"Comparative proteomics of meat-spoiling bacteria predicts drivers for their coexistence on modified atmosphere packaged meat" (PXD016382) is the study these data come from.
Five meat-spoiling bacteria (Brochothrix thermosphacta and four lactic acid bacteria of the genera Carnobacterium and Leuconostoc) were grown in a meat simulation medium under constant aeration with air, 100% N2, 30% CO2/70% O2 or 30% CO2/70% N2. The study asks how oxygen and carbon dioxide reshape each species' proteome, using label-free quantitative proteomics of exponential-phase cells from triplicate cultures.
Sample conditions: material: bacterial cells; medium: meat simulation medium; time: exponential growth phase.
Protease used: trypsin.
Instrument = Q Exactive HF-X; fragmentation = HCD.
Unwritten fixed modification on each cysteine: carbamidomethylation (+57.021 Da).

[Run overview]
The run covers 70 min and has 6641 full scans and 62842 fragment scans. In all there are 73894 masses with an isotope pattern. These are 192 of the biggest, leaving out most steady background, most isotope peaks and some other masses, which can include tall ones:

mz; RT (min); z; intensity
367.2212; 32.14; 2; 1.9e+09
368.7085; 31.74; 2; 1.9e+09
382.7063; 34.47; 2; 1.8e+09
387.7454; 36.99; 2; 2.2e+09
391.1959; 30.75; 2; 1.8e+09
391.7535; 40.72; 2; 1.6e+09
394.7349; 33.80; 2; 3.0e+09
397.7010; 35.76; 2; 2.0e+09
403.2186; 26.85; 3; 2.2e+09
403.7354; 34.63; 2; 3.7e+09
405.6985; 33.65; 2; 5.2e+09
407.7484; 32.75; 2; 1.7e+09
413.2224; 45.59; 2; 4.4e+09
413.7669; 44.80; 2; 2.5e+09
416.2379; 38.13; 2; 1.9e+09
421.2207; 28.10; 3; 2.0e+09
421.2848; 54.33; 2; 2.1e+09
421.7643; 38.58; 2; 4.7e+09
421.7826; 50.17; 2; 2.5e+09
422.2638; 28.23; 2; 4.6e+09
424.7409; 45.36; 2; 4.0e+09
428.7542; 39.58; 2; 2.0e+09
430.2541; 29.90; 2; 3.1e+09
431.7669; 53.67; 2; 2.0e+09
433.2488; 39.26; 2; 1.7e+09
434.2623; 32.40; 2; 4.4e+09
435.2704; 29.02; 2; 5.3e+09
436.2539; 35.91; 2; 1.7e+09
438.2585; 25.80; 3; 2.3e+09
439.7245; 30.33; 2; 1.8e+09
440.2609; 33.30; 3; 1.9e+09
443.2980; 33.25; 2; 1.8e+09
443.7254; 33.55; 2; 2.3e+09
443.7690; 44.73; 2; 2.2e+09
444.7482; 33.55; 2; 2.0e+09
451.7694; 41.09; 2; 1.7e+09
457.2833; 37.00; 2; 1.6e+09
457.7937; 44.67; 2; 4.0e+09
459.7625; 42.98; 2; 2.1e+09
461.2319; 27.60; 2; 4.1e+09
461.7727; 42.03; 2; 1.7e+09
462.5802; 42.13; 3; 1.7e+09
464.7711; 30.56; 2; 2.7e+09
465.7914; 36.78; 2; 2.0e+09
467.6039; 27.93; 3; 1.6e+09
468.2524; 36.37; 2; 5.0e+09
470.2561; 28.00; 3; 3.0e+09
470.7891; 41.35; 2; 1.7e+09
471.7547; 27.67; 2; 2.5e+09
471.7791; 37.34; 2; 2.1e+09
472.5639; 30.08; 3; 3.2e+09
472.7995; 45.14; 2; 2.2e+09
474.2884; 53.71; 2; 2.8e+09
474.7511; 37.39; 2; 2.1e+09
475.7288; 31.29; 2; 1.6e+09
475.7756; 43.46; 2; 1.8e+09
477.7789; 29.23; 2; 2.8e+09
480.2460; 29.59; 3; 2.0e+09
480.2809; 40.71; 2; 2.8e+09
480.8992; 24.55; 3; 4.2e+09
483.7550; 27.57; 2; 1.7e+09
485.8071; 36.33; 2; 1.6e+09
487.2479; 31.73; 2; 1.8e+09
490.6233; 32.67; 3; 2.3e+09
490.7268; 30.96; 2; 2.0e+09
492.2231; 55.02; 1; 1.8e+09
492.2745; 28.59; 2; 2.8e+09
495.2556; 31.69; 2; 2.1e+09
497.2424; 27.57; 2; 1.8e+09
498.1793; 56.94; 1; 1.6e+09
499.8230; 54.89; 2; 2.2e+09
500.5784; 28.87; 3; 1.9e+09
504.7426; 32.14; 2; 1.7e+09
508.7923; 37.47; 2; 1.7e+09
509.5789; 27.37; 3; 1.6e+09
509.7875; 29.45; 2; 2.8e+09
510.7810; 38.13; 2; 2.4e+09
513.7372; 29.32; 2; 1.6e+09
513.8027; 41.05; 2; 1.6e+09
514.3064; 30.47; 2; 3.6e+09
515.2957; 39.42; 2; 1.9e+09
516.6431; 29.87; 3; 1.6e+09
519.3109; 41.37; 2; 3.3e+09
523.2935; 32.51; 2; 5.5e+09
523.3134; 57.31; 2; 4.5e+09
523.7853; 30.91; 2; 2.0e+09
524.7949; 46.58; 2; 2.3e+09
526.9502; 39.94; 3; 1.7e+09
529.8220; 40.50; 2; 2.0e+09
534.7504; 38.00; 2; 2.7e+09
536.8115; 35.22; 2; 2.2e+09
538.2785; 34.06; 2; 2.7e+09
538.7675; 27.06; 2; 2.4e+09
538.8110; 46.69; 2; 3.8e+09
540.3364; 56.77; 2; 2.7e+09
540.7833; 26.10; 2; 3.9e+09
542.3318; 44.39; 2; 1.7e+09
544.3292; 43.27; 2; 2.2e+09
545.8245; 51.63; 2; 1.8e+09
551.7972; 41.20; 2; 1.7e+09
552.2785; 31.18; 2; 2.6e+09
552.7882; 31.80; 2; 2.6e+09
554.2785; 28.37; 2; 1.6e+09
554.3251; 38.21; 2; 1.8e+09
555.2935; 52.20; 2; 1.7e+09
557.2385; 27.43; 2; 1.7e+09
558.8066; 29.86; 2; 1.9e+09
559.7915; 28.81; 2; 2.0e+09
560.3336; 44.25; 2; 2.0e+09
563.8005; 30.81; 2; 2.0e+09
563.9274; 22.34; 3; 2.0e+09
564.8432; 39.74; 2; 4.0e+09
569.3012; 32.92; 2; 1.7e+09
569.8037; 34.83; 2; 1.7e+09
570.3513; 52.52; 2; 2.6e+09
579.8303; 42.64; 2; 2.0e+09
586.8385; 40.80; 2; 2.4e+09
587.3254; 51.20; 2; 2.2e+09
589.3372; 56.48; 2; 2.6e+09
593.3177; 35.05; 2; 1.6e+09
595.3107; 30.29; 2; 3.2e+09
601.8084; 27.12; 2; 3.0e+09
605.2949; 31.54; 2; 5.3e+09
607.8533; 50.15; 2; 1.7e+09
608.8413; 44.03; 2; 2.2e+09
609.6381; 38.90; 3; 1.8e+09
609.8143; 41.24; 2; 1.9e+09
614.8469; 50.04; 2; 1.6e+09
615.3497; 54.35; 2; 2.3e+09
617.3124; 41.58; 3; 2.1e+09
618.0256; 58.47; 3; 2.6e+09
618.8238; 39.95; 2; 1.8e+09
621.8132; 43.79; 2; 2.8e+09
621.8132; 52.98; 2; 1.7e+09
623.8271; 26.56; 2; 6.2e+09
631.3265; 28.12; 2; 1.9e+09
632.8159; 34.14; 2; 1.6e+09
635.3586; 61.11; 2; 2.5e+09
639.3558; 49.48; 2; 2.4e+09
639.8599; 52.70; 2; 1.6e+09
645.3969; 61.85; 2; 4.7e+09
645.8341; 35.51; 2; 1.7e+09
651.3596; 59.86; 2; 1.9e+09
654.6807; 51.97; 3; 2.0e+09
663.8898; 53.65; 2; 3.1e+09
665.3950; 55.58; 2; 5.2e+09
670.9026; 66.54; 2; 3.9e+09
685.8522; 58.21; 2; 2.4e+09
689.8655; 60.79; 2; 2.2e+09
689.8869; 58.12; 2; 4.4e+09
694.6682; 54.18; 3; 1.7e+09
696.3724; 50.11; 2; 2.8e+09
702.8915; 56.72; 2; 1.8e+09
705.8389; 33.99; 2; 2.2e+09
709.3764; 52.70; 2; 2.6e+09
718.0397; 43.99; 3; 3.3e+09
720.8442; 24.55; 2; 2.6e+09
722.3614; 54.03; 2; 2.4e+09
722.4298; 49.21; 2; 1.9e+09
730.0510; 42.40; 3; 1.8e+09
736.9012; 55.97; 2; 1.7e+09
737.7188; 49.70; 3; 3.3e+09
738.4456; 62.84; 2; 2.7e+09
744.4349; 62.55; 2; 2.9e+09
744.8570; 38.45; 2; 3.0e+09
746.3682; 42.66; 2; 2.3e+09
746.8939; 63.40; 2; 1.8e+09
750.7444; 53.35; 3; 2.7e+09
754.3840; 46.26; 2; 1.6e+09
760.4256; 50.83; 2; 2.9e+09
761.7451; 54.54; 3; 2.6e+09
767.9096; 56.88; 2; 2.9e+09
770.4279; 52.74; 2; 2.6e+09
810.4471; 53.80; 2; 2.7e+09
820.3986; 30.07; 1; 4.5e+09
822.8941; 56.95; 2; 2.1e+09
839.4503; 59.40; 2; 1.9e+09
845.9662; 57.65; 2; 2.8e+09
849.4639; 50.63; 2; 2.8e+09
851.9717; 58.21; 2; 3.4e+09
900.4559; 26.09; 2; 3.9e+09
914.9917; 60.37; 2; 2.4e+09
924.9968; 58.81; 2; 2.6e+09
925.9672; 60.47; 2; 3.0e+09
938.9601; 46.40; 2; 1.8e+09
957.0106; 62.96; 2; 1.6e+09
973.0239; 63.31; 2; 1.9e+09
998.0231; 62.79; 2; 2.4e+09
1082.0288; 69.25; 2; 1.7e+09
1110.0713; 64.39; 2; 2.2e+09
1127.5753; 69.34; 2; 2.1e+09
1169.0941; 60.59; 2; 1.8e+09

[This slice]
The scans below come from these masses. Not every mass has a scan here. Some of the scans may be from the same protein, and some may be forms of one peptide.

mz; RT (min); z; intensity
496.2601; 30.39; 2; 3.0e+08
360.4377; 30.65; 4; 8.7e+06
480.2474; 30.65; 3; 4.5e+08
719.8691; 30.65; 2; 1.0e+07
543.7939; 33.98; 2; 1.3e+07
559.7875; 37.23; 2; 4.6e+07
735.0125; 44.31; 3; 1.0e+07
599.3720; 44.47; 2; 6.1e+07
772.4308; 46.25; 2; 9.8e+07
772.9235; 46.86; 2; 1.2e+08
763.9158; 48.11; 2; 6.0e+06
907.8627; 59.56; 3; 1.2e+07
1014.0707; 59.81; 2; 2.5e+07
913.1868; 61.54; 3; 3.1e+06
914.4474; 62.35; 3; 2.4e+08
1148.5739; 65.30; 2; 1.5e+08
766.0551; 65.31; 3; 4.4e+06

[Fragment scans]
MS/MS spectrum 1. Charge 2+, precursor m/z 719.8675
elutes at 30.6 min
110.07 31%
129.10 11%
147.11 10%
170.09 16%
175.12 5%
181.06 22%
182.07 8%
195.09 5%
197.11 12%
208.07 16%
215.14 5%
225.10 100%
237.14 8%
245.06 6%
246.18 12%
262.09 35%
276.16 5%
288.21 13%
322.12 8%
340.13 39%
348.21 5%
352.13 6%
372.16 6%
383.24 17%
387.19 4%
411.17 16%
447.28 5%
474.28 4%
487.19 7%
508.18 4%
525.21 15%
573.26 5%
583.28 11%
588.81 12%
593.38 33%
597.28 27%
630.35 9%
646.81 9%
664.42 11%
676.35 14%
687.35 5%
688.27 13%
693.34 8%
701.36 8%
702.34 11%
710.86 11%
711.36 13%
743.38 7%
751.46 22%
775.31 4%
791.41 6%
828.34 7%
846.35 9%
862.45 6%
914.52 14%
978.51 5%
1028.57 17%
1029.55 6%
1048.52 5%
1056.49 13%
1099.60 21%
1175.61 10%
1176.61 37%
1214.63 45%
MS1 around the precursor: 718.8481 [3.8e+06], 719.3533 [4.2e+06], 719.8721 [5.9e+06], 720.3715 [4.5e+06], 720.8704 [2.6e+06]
Best hit: SHDANYSAPLHVK
Match probability: 0.99
Source protein: DNA-directed RNA polymerase subunit beta (rpoB, A0AAW9JRT0)
Peak identities: 225.10 b2; 1214.63 y11; 340.13 b3; 593.38 y5; 110.07 Imm-H; 597.28 b11++; 751.46 y7; 1099.60 y10; 383.24 y3; 1028.57 y9; 411.17 b4; 525.21 b5; 676.35 y12++; 914.52 y8; 711.36 p-NH3++; 1056.49 b10; 688.27 b6; 197.11 a2; 246.18 y2; 129.10 y1-H2O; 710.86 p-H2O++; 664.42 y6; 147.11 y1; 846.35 b8; 646.81 b12++; 237.14 internal HV; 322.12 b3-H2O; 828.34 b8-H2O; 348.21 internal PLH; 447.28 internal PLHV; 775.31 b7; 508.18 b5-NH3

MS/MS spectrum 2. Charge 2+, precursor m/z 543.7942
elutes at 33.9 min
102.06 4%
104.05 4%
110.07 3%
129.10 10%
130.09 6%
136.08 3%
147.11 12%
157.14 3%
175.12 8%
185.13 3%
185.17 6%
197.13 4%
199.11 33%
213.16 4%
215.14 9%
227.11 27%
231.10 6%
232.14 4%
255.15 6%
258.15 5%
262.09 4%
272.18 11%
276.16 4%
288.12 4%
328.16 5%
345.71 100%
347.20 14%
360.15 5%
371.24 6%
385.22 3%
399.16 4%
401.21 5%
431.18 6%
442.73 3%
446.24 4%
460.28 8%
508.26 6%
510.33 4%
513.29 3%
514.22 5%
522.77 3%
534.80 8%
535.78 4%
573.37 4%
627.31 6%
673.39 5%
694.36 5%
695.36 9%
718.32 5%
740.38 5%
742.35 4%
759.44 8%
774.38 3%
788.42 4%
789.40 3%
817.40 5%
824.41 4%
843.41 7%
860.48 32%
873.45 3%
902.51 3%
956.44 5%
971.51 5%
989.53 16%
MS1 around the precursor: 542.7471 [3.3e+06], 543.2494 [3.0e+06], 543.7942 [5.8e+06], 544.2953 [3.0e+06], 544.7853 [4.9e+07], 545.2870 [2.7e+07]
Best hit: PETGEILAEK
Match probability: 0.50
Other contenders: PETGEIIAEK 0.50
Source protein: DNA-directed RNA polymerase subunit beta (rpoB, A0AAW9JRT0)
Peak identities, assuming the first: 199.11 a2; 860.48 y8; 227.11 b2; 989.53 y9; 347.20 y3; 147.11 y1; 129.10 y1-H2O; 759.44 y7; 460.28 y4; 627.31 b6; 130.09 y1-NH3; 328.16 b3; 258.15 y2-H2O; 971.51 y9-H2O; 514.22 b5; 401.21 internal TGEI; 102.06 Imm-E; 276.16 y2; 573.37 y5; 288.12 internal ETG

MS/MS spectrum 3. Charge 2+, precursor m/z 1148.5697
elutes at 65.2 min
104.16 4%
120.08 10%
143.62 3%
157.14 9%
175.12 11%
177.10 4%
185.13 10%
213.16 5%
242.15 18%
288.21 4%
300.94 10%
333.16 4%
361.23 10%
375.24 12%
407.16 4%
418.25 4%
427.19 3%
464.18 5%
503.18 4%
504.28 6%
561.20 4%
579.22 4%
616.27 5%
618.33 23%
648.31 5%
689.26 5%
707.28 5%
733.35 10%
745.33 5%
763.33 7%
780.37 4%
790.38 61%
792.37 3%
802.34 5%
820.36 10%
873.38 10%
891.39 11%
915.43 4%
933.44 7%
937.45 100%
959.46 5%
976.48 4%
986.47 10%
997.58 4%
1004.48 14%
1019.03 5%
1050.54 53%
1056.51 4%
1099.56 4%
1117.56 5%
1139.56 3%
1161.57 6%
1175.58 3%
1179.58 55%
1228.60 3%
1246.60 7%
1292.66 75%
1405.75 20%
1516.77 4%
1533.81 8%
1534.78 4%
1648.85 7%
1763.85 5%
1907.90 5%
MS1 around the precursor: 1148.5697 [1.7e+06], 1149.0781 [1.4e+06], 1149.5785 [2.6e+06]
Best hit: ALGFGSDDQILEIFGDNESLR
Match probability: 0.99
Source protein: DNA-directed RNA polymerase subunit beta (rpoB, A0AAW9JRT0)
Peak identities: 937.45 y8; 1292.66 y11; 790.38 y7; 1179.58 y10; 1050.54 y9; 618.33 y5; 1405.75 y12; 242.15 b3; 1004.48 b10; 375.24 y3; 891.39 b9; 175.12 y1; 986.47 b10-H2O; 120.08 Imm-F; 733.35 y6; 873.38 b9-H2O; 185.13 b2; 157.14 a2; 1533.81 y13; 1246.60 b12; 763.33 b8; 1648.85 y14; 504.28 y4; 1161.57 y10-H2O; 1907.90 y17; 745.33 b8-H2O; 648.31 b7; 1763.85 y15; 1117.56 b11; 288.21 y2; 1056.51 y19++; 1516.77 y13-NH3; 976.48 a10; 1099.56 b11-H2O; 407.16 internal FGSD; 1139.56 p-H2O++; 1228.60 b12-H2O

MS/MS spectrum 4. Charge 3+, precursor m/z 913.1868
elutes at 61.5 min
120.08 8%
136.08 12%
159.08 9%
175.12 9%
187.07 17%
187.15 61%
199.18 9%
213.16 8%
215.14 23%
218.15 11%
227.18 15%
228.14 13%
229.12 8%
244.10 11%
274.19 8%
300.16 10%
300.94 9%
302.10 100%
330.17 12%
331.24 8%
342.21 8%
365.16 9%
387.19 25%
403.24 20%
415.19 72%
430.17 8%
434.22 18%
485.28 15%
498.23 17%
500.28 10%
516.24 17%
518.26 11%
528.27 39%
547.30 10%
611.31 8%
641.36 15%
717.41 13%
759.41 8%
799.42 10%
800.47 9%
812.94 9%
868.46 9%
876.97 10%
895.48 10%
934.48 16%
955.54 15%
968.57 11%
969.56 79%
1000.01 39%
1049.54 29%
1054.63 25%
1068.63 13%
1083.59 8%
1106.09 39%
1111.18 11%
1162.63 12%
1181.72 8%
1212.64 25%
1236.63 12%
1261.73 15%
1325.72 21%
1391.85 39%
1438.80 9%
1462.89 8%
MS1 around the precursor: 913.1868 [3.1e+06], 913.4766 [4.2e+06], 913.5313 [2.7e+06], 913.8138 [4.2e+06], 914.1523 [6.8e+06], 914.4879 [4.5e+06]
Best hit: none found

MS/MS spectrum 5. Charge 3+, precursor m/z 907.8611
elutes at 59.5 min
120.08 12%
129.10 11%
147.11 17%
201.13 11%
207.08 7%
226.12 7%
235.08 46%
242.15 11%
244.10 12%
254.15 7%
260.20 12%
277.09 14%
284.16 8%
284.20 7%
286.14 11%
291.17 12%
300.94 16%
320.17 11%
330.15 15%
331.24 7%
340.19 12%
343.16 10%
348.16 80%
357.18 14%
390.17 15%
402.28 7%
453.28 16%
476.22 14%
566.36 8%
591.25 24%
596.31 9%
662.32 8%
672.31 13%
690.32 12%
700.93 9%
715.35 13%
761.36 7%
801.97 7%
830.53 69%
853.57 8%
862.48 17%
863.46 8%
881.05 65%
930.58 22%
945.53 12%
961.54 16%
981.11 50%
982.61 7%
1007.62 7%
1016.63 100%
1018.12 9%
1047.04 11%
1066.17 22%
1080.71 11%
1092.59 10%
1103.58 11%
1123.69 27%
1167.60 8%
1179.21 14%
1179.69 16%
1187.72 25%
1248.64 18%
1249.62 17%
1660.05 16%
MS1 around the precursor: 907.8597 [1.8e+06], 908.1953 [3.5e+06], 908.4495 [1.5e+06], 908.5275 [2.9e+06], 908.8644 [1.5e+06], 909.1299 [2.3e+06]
Best hit: M[+15.9949]SIQDVATVTPQQLINIRPVVAAIK
Match probability: 0.99
Source protein: DNA-directed RNA polymerase subunit beta (rpoB, A0AAW9JRT0)
Peak identities: 1016.63 y19++; 348.16 b3; 830.53 y15++; 881.05 y16++; 981.11 y18++; 235.08 b2; 1123.69 y21++; 1187.72 y22++; 591.25 b5; 1066.17 y20++; 930.58 y17++; 147.11 y1; 1660.05 y15; 330.15 b3-H2O; 357.18 internal IQD; 476.22 b4; 1179.21 y22-NH3++; 672.31 b6-H2O; 244.10 internal QD; 690.32 b6; 260.20 y2; 129.10 y1-H2O; 1080.71 y10; 286.14 internal DVA; 201.13 internal SI; 242.15 internal IQ; 320.17 a3; 343.16 internal QDV; 284.16 b3-CH4SO; 662.32 a6; 853.57 y8; 1007.62 y19-H2O++; 761.36 b7; 226.12 internal PQ; 207.08 a2; 331.24 y3; 402.28 y4

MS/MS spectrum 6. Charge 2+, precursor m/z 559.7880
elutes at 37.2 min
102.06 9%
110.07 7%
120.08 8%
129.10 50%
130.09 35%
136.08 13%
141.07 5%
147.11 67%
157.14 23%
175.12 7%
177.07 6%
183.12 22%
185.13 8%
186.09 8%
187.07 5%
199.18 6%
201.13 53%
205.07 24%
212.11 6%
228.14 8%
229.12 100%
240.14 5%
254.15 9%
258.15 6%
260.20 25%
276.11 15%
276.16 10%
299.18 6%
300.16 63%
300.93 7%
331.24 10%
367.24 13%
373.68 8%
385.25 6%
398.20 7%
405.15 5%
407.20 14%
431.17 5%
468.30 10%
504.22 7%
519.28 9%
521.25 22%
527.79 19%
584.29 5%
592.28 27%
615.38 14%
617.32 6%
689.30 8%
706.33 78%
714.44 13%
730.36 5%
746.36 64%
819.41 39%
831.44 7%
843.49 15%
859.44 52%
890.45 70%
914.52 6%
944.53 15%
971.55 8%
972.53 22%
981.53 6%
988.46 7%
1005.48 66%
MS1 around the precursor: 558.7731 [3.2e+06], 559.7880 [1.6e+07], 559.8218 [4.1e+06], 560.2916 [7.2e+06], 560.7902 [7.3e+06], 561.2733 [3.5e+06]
Best hit: IDALNANMEK
Match probability: 0.99
Source protein: Tetratricopeptide repeat protein (RAK27_18480, A0AAW9K4B7)
Peak identities: 229.12 b2; 706.33 y6; 890.45 y8; 147.11 y1; 1005.48 y9; 300.16 b3; 201.13 a2; 129.10 y1-H2O; 819.41 y7; 130.09 y1-NH3; 592.28 y5; 157.14 internal AL-CO; 521.25 y4; 407.20 y3; 276.16 y2; 102.06 Imm-E; 689.30 y6-NH3; 185.13 internal AL; 186.09 internal NA; 228.14 internal LN; 988.46 y9-NH3; 504.22 y4-NH3; 258.15 y2-H2O; 299.18 internal ALN; 187.07 internal DA; 431.17 internal NANM
Probably co-isolated: M[+15.9949]GAEVFHALK [z=2] - 205.07 b2; 260.20 y2; 276.11 b3; 331.24 y3; 405.15 b4; 468.30 y4; 714.44 y6; 843.49 y7; 914.52 y8; 971.55 y9

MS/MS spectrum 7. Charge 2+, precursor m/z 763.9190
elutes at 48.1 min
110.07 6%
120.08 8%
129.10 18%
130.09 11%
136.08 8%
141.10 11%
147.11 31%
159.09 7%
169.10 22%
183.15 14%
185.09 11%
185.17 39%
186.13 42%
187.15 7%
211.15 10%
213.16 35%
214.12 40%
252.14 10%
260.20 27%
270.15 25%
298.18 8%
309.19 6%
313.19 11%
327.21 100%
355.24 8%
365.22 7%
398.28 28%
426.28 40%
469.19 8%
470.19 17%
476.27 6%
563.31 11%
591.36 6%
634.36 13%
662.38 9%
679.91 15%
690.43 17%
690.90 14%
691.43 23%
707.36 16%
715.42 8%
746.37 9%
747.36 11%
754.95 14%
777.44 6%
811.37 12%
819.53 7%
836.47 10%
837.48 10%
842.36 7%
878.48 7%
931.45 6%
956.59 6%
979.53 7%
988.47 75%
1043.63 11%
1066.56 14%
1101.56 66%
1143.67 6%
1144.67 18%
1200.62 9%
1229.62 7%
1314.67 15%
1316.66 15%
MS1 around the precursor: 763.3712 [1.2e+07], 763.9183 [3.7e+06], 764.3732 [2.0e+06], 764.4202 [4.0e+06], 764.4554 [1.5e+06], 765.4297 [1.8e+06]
Best hit: IVNVIGN[-17.0265]GDVSTDIK
Match probability: 0.70
Source protein: DNA-directed RNA polymerase subunit beta (rpoB, A0AAW9JRT0), if the peptide is right
Peak identities: 327.21 b3; 988.47 y10; 1101.56 y11; 186.13 internal VN-CO; 214.12 internal VN; 426.28 b4; 185.17 a2; 213.16 b2; 147.11 y1; 398.28 a4; 260.20 y2; 129.10 y1-H2O; 1314.67 y13; 313.19 internal VNV; 130.09 y1-NH3; 563.31 y5; 1200.62 y12; 662.38 y6; 476.27 y4; 931.45 y9

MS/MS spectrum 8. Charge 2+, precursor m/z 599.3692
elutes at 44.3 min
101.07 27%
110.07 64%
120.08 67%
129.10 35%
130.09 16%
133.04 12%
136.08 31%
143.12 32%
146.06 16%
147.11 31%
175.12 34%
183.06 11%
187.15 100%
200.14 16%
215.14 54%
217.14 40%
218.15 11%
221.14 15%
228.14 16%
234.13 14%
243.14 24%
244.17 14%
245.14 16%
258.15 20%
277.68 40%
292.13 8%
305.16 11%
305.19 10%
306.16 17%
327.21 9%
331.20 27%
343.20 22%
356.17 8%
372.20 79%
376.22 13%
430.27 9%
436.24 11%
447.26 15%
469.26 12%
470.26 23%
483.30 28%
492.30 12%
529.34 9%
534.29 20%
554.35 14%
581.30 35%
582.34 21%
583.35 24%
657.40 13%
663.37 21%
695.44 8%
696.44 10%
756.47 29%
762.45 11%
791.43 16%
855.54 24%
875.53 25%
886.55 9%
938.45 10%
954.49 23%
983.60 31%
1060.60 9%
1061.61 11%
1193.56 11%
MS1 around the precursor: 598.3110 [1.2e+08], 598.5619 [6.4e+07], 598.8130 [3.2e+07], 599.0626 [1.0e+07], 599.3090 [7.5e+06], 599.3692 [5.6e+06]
Best hit: TIQVVQVVSPK
Match probability: 0.99
Source protein: DNA-directed RNA polymerase subunit beta (rpoB, A0AAW9JRT0)
Peak identities: 187.15 a2; 215.14 b2; 129.10 y1-H2O; 983.60 y9; 147.11 y1; 756.47 y7; 483.30 y9-H2O++; 101.07 Imm-Q; 331.20 y3; 855.54 y8; 343.20 b3; 130.09 y1-NH3; 244.17 y2; 657.40 y6; 529.34 y5; 327.21 internal QVV; 430.27 y4

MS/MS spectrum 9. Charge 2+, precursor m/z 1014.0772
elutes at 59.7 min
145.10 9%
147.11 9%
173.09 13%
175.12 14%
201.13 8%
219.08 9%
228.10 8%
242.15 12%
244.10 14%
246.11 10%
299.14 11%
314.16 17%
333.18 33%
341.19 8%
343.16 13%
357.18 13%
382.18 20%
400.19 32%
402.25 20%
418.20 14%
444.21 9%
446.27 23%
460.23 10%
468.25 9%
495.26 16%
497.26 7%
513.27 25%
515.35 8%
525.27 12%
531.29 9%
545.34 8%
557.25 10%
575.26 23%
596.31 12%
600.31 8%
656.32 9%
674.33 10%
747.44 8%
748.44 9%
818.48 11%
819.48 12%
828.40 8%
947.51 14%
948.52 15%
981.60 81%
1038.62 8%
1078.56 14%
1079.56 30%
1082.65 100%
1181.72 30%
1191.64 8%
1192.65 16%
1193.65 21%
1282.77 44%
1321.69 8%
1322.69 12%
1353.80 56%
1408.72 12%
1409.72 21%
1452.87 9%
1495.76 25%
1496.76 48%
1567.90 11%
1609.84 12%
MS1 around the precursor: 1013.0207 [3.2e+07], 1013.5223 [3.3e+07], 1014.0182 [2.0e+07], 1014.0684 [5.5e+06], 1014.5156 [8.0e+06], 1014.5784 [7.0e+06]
Best hit: MSIQDVATVTPQQLINIR
Match probability: 0.90
Source protein: DNA-directed RNA polymerase subunit beta (rpoB, A0AAW9JRT0)
Peak identities: 1082.65 y9; 981.60 y8; 1353.80 y12; 1282.77 y11; 1181.72 y10; 1495.76 b14-NH3; 575.26 b5; 402.25 y3; 314.16 b3-H2O; 175.12 y1; 244.10 internal QD; 343.16 internal QDV; 357.18 internal IQD; 173.09 internal AT; 242.15 internal IQ; 1567.90 y14; 557.25 b5-H2O; 460.23 b4; 674.33 b6; 1452.87 y13; 444.21 internal SIQD; 656.32 b6-H2O; 219.08 b2; 145.10 internal AT-CO; 828.40 b8-H2O; 201.13 internal SI

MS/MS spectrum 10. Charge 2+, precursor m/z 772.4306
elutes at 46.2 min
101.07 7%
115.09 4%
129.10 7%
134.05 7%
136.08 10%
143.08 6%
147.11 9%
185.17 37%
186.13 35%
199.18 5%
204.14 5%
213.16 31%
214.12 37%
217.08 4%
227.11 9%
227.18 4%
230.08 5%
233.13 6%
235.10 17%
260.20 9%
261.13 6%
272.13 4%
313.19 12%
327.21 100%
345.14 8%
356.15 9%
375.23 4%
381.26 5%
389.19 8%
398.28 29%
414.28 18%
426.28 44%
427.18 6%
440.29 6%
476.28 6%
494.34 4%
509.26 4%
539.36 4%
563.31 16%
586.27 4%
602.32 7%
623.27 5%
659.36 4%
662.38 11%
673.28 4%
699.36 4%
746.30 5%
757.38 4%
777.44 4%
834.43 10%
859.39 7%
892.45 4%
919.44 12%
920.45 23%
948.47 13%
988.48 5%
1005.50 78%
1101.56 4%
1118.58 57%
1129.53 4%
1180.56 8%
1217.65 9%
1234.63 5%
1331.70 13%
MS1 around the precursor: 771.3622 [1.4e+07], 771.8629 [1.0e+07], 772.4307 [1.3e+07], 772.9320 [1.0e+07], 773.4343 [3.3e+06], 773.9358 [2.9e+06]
Best hit: IVNVIGNGDVSTDIK
Match probability: 0.99
Source protein: DNA-directed RNA polymerase subunit beta (rpoB, A0AAW9JRT0)
Peak identities: 327.21 b3; 1005.50 y10; 1118.58 y11; 426.28 b4; 214.12 internal VN; 185.17 a2; 186.13 internal VN-CO; 213.16 b2; 398.28 a4; 563.31 y5; 1331.70 y13; 948.47 y9; 313.19 internal VNV; 662.38 y6; 834.43 y8; 1217.65 y12; 260.20 y2; 147.11 y1; 129.10 y1-H2O; 476.28 y4; 988.48 y10-NH3; 375.23 y3; 539.36 b5; 1101.56 y11-NH3; 217.08 internal TD; 272.13 internal GDV
Probably co-isolated: LGYDHLGYPYQTD [z=2] - 134.05 y1; 235.10 y2; 586.27 b5; 623.27 y5; 699.36 b6; 919.44 b8

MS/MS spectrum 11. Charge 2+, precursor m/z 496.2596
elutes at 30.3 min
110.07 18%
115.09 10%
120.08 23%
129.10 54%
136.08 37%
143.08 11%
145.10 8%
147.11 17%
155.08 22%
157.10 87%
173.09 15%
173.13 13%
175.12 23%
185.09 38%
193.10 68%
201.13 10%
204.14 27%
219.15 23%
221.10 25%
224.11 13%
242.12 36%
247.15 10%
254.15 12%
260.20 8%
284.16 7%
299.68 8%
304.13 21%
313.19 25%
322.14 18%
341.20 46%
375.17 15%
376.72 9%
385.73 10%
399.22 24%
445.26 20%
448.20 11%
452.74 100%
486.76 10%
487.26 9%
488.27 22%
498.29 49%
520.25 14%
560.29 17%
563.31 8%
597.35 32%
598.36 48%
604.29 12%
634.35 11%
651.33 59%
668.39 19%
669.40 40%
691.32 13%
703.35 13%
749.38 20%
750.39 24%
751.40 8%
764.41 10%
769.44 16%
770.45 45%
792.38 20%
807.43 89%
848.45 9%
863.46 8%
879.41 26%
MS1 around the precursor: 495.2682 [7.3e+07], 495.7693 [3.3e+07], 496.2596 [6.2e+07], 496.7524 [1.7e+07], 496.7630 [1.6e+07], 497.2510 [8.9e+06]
Best hit: SPGVYFHGK
Match probability: 0.99
Source protein: DNA-directed RNA polymerase subunit beta (rpoB, A0AAW9JRT0)
Peak identities: 452.74 y8++; 807.43 y7; 157.10 a2; 651.33 y5; 129.10 y1-H2O; 341.20 y3; 185.09 b2; 136.08 Imm-Y; 242.12 b3; 204.14 y2; 120.08 Imm-F; 155.08 internal PG; 488.27 y4; 110.07 Imm-H; 147.11 y1; 224.11 b3-H2O; 254.15 internal PGV; 487.26 p-H2O++
Probably co-isolated: ISTMDGVNR [z=2] - 175.12 y1; 201.13 b2; 445.26 y4; 560.29 y5; 691.32 y6; 792.38 y7; 879.41 y8

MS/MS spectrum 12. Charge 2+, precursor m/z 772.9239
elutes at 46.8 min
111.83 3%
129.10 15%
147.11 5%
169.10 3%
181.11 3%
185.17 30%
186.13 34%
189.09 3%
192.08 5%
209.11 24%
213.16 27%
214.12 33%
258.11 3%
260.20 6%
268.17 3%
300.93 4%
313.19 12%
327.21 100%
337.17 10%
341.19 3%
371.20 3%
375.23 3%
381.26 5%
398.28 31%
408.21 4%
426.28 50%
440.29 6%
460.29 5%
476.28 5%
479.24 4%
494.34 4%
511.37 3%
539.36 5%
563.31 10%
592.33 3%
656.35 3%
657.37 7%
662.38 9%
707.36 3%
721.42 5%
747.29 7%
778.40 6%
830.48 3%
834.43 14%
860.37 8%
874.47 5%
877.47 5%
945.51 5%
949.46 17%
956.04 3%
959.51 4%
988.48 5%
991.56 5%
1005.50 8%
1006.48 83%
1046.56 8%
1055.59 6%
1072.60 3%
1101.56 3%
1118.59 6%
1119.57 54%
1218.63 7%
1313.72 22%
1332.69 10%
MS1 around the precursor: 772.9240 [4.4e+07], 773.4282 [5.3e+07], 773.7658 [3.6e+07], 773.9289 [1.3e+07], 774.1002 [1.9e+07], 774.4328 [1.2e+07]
Against scan 10, this peptide measures about 0.99 Da heavier. Recurring here: scan 10's b5, y1, y2, y3, y4, y5, y6 and y8. Moved by the same mass: scan 10's y9 to 949.46, y10 to 1006.48, y11 to 1119.57, y12 to 1218.63, y13 to 1332.69.
Best hit: IVNVIGN[+0.9840]GDVSTDIK
Match probability: 0.99
Source protein: DNA-directed RNA polymerase subunit beta (rpoB, A0AAW9JRT0)
Peak identities: 327.21 b3; 1006.48 y10; 1119.57 y11; 426.28 b4; 186.13 internal VN-CO; 214.12 internal VN; 398.28 a4; 185.17 a2; 213.16 b2; 949.46 y9; 129.10 y1-H2O; 834.43 y8; 313.19 internal VNV; 1332.69 y13; 563.31 y5; 662.38 y6; 1218.63 y12; 260.20 y2; 147.11 y1; 988.48 y10-H2O; 539.36 b5; 476.28 y4; 375.23 y3; 1101.56 y11-H2O; 511.37 a5; 189.09 internal ST

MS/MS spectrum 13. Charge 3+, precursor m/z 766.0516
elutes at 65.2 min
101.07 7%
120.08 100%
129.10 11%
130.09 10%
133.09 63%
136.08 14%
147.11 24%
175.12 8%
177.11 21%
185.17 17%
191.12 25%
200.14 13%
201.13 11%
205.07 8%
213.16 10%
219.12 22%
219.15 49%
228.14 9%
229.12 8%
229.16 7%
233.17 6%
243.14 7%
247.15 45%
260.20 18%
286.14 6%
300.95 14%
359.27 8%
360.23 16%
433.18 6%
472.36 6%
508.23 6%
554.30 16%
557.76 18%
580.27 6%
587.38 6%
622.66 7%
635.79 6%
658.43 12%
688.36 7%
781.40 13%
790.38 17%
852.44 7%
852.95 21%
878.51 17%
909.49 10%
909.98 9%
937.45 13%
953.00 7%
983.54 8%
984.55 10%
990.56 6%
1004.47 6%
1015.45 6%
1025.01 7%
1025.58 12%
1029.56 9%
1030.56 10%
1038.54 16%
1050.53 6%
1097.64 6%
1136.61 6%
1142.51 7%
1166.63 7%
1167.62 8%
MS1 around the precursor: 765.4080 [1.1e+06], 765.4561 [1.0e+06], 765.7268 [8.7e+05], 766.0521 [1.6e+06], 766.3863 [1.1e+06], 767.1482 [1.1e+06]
Same neutral mass as scan 3, at another charge and at about the same time. Recurring here: that scan's b10, y1, y7, y8 and y9.
Best hit: ALGFGSDDQILEIFGDNESLR
Match probability: 0.90
Source protein: DNA-directed RNA polymerase subunit beta (rpoB, A0AAW9JRT0)
Peak identities: 120.08 Imm-F; 790.38 y7; 937.45 y8; 175.12 y1; 101.07 Imm-Q; 1004.47 b10; 1050.53 y9

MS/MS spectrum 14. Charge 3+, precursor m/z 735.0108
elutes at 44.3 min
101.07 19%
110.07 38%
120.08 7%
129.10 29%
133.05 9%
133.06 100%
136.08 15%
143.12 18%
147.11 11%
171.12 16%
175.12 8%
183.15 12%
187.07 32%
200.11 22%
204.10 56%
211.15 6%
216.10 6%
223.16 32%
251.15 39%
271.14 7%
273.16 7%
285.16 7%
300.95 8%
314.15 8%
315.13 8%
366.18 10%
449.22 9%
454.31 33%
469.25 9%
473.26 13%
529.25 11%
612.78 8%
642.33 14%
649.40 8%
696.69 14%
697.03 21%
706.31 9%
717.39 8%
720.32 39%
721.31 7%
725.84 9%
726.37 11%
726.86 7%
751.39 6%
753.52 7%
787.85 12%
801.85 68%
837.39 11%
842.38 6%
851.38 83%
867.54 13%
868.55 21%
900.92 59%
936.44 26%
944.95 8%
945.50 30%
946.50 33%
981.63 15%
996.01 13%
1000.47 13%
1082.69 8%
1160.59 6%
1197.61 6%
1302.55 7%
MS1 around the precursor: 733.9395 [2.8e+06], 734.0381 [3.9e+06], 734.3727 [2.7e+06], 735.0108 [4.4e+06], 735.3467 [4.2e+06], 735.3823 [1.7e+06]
Best hit: HIDYLTADEEDHYVVAQAN
Match probability: 0.99
Source protein: DNA-directed RNA polymerase subunit beta (rpoB, A0AAW9JRT0)
Peak identities: 133.06 y1; 851.38 b14++; 801.85 b13++; 900.92 b15++; 204.10 y2; 251.15 b2; 720.32 b12++; 110.07 Imm-H; 223.16 a2; 187.07 y2-NH3; 936.44 b16++; 200.11 internal AQ; 101.07 Imm-Q; 143.12 internal VA-CO; 171.12 internal VA; 136.08 Imm-Y; 642.33 b5; 1000.47 b17++; 529.25 b4; 366.18 b3; 314.15 y3-H2O; 315.13 y3-NH3; 271.14 internal AQA; 842.38 b14-H2O++

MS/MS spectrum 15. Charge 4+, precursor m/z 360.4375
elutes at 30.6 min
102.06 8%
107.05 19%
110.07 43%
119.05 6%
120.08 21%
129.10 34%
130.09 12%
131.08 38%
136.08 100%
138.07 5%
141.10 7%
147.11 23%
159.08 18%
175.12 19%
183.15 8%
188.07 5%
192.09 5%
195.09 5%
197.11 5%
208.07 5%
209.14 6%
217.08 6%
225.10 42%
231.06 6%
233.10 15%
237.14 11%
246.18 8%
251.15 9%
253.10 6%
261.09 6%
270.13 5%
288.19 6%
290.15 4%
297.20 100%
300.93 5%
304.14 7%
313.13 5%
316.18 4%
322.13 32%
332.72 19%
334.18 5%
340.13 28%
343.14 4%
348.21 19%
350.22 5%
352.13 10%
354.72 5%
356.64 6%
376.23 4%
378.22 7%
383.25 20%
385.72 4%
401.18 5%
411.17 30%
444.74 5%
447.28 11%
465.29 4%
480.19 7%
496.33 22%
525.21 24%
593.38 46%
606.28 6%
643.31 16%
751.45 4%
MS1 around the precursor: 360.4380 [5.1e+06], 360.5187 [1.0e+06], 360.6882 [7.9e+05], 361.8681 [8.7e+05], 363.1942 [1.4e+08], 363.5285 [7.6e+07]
Same neutral mass as scan 1, in a different charge state and at about the same time. The peaks in common include that scan's b3, b4, b5, y1, y2, y3, y5 and y7.
Best hit: SHDANYSAPLHVK
Match probability: 0.99
Source protein: DNA-directed RNA polymerase subunit beta (rpoB, A0AAW9JRT0)
Peak identities: 136.08 Imm-Y; 297.20 y5++; 593.38 y5; 110.07 Imm-H; 225.10 b2; 131.08 internal SA-CO; 129.10 y1-H2O; 411.17 b4; 340.13 b3; 525.21 b5; 147.11 y1; 496.33 y4; 383.25 y3; 332.72 y6++; 348.21 internal PLH; 159.08 internal SA; 130.09 y1-NH3; 447.28 internal PLHV; 237.14 internal HV; 251.15 y7+++; 246.18 y2; 253.10 internal HD; 209.14 internal HV-CO; 350.22 internal LHV; 197.11 a2; 376.23 y7++; 751.45 y7

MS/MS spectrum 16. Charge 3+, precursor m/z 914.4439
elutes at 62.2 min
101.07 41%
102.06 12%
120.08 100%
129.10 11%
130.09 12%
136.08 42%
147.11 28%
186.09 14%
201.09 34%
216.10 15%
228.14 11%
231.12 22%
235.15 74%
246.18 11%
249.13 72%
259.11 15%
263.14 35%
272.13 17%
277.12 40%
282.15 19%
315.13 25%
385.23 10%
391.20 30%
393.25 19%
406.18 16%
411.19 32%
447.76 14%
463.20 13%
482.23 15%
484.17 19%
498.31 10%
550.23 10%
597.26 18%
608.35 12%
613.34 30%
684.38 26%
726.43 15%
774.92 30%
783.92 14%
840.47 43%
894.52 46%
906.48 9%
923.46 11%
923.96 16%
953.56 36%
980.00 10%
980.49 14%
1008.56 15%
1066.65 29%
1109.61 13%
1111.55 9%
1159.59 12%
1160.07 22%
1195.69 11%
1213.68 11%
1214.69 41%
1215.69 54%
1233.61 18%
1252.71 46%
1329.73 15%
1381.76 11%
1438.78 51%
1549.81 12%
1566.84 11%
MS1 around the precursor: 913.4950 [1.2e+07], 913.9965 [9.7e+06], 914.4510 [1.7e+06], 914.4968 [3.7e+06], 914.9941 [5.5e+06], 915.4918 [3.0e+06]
Best hit: EFFGSSQLSQFMDQTNPLGELTHK
Match probability: 0.90
Source protein: DNA-directed RNA polymerase subunit beta (rpoB, A0AAW9JRT0)
Peak identities: 120.08 Imm-F; 249.13 a2; 894.52 y8; 101.07 Imm-Q; 277.12 b2; 147.11 y1; 684.38 y6; 406.18 b3-H2O; 923.96 y16++ M+1; 259.11 b2-H2O; 1008.56 y9; 447.76 y8++; 980.49 y17++ M+1; 463.20 b4-H2O; 1109.61 y10; 130.09 y1-NH3; 102.06 a1; 923.46 y16++; 129.10 y1-H2O; 385.23 y3; 498.31 y4; 980.00 y17++; 550.23 b5-H2O
Probably co-isolated: YVQGEGELLNLGYFVK [z=2] - 246.18 y2; 263.14 b2; 391.20 b3; 393.25 y3; 613.34 y5; 726.43 y6; 840.47 y7; 953.56 y8; 1066.65 y9; 1195.69 y10; 1252.71 y11; 1381.76 y12; 1438.78 y13; 1566.84 y14

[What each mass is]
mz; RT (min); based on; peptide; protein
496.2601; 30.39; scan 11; SPGVYFHGK; rpoB
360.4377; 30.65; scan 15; SHDANYSAPLHVK; rpoB
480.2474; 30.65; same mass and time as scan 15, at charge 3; SHDANYSAPLHVK; rpoB
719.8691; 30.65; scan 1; SHDANYSAPLHVK; rpoB
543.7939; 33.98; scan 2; PETGEILAEK (I or L uncertain); rpoB
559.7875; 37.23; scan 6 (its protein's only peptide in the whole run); IDALNANMEK; Tetratricopeptide repeat protein (A0AAW9K4B7) (rests on one peptide)
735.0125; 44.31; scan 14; HIDYLTADEEDHYVVAQAN; rpoB
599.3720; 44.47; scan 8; TIQVVQVVSPK; rpoB
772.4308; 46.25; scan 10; IVNVIGNGDVSTDIK; rpoB
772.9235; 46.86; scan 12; IVNVIGN[+0.9840]GDVSTDIK; rpoB
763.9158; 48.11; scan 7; IVNVIGN[-17.0265]GDVSTDIK (uncertain); rpoB, if the peptide is right
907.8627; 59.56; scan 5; M[+15.9949]SIQDVATVTPQQLINIRPVVAAIK; rpoB
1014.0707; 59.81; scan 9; MSIQDVATVTPQQLINIR; rpoB
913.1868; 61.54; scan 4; no label; -
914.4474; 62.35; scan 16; EFFGSSQLSQFMDQTNPLGELTHK; rpoB
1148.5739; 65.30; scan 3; ALGFGSDDQILEIFGDNESLR; rpoB
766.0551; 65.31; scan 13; ALGFGSDDQILEIFGDNESLR; rpoB

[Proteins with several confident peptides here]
- Scans 1, 2, 3, 5, 8, 9, 10, 11, 12, 13, 14, 15 and 16: 10 peptides of DNA-directed RNA polymerase subunit beta (rpoB, A0AAW9JRT0). These scans cover residues 86-98, 144-152, 201-221, 305-314, 352-362, 367-381, 442-490 and 567-585 of its 1193 residues. Scan 7 may belong here too.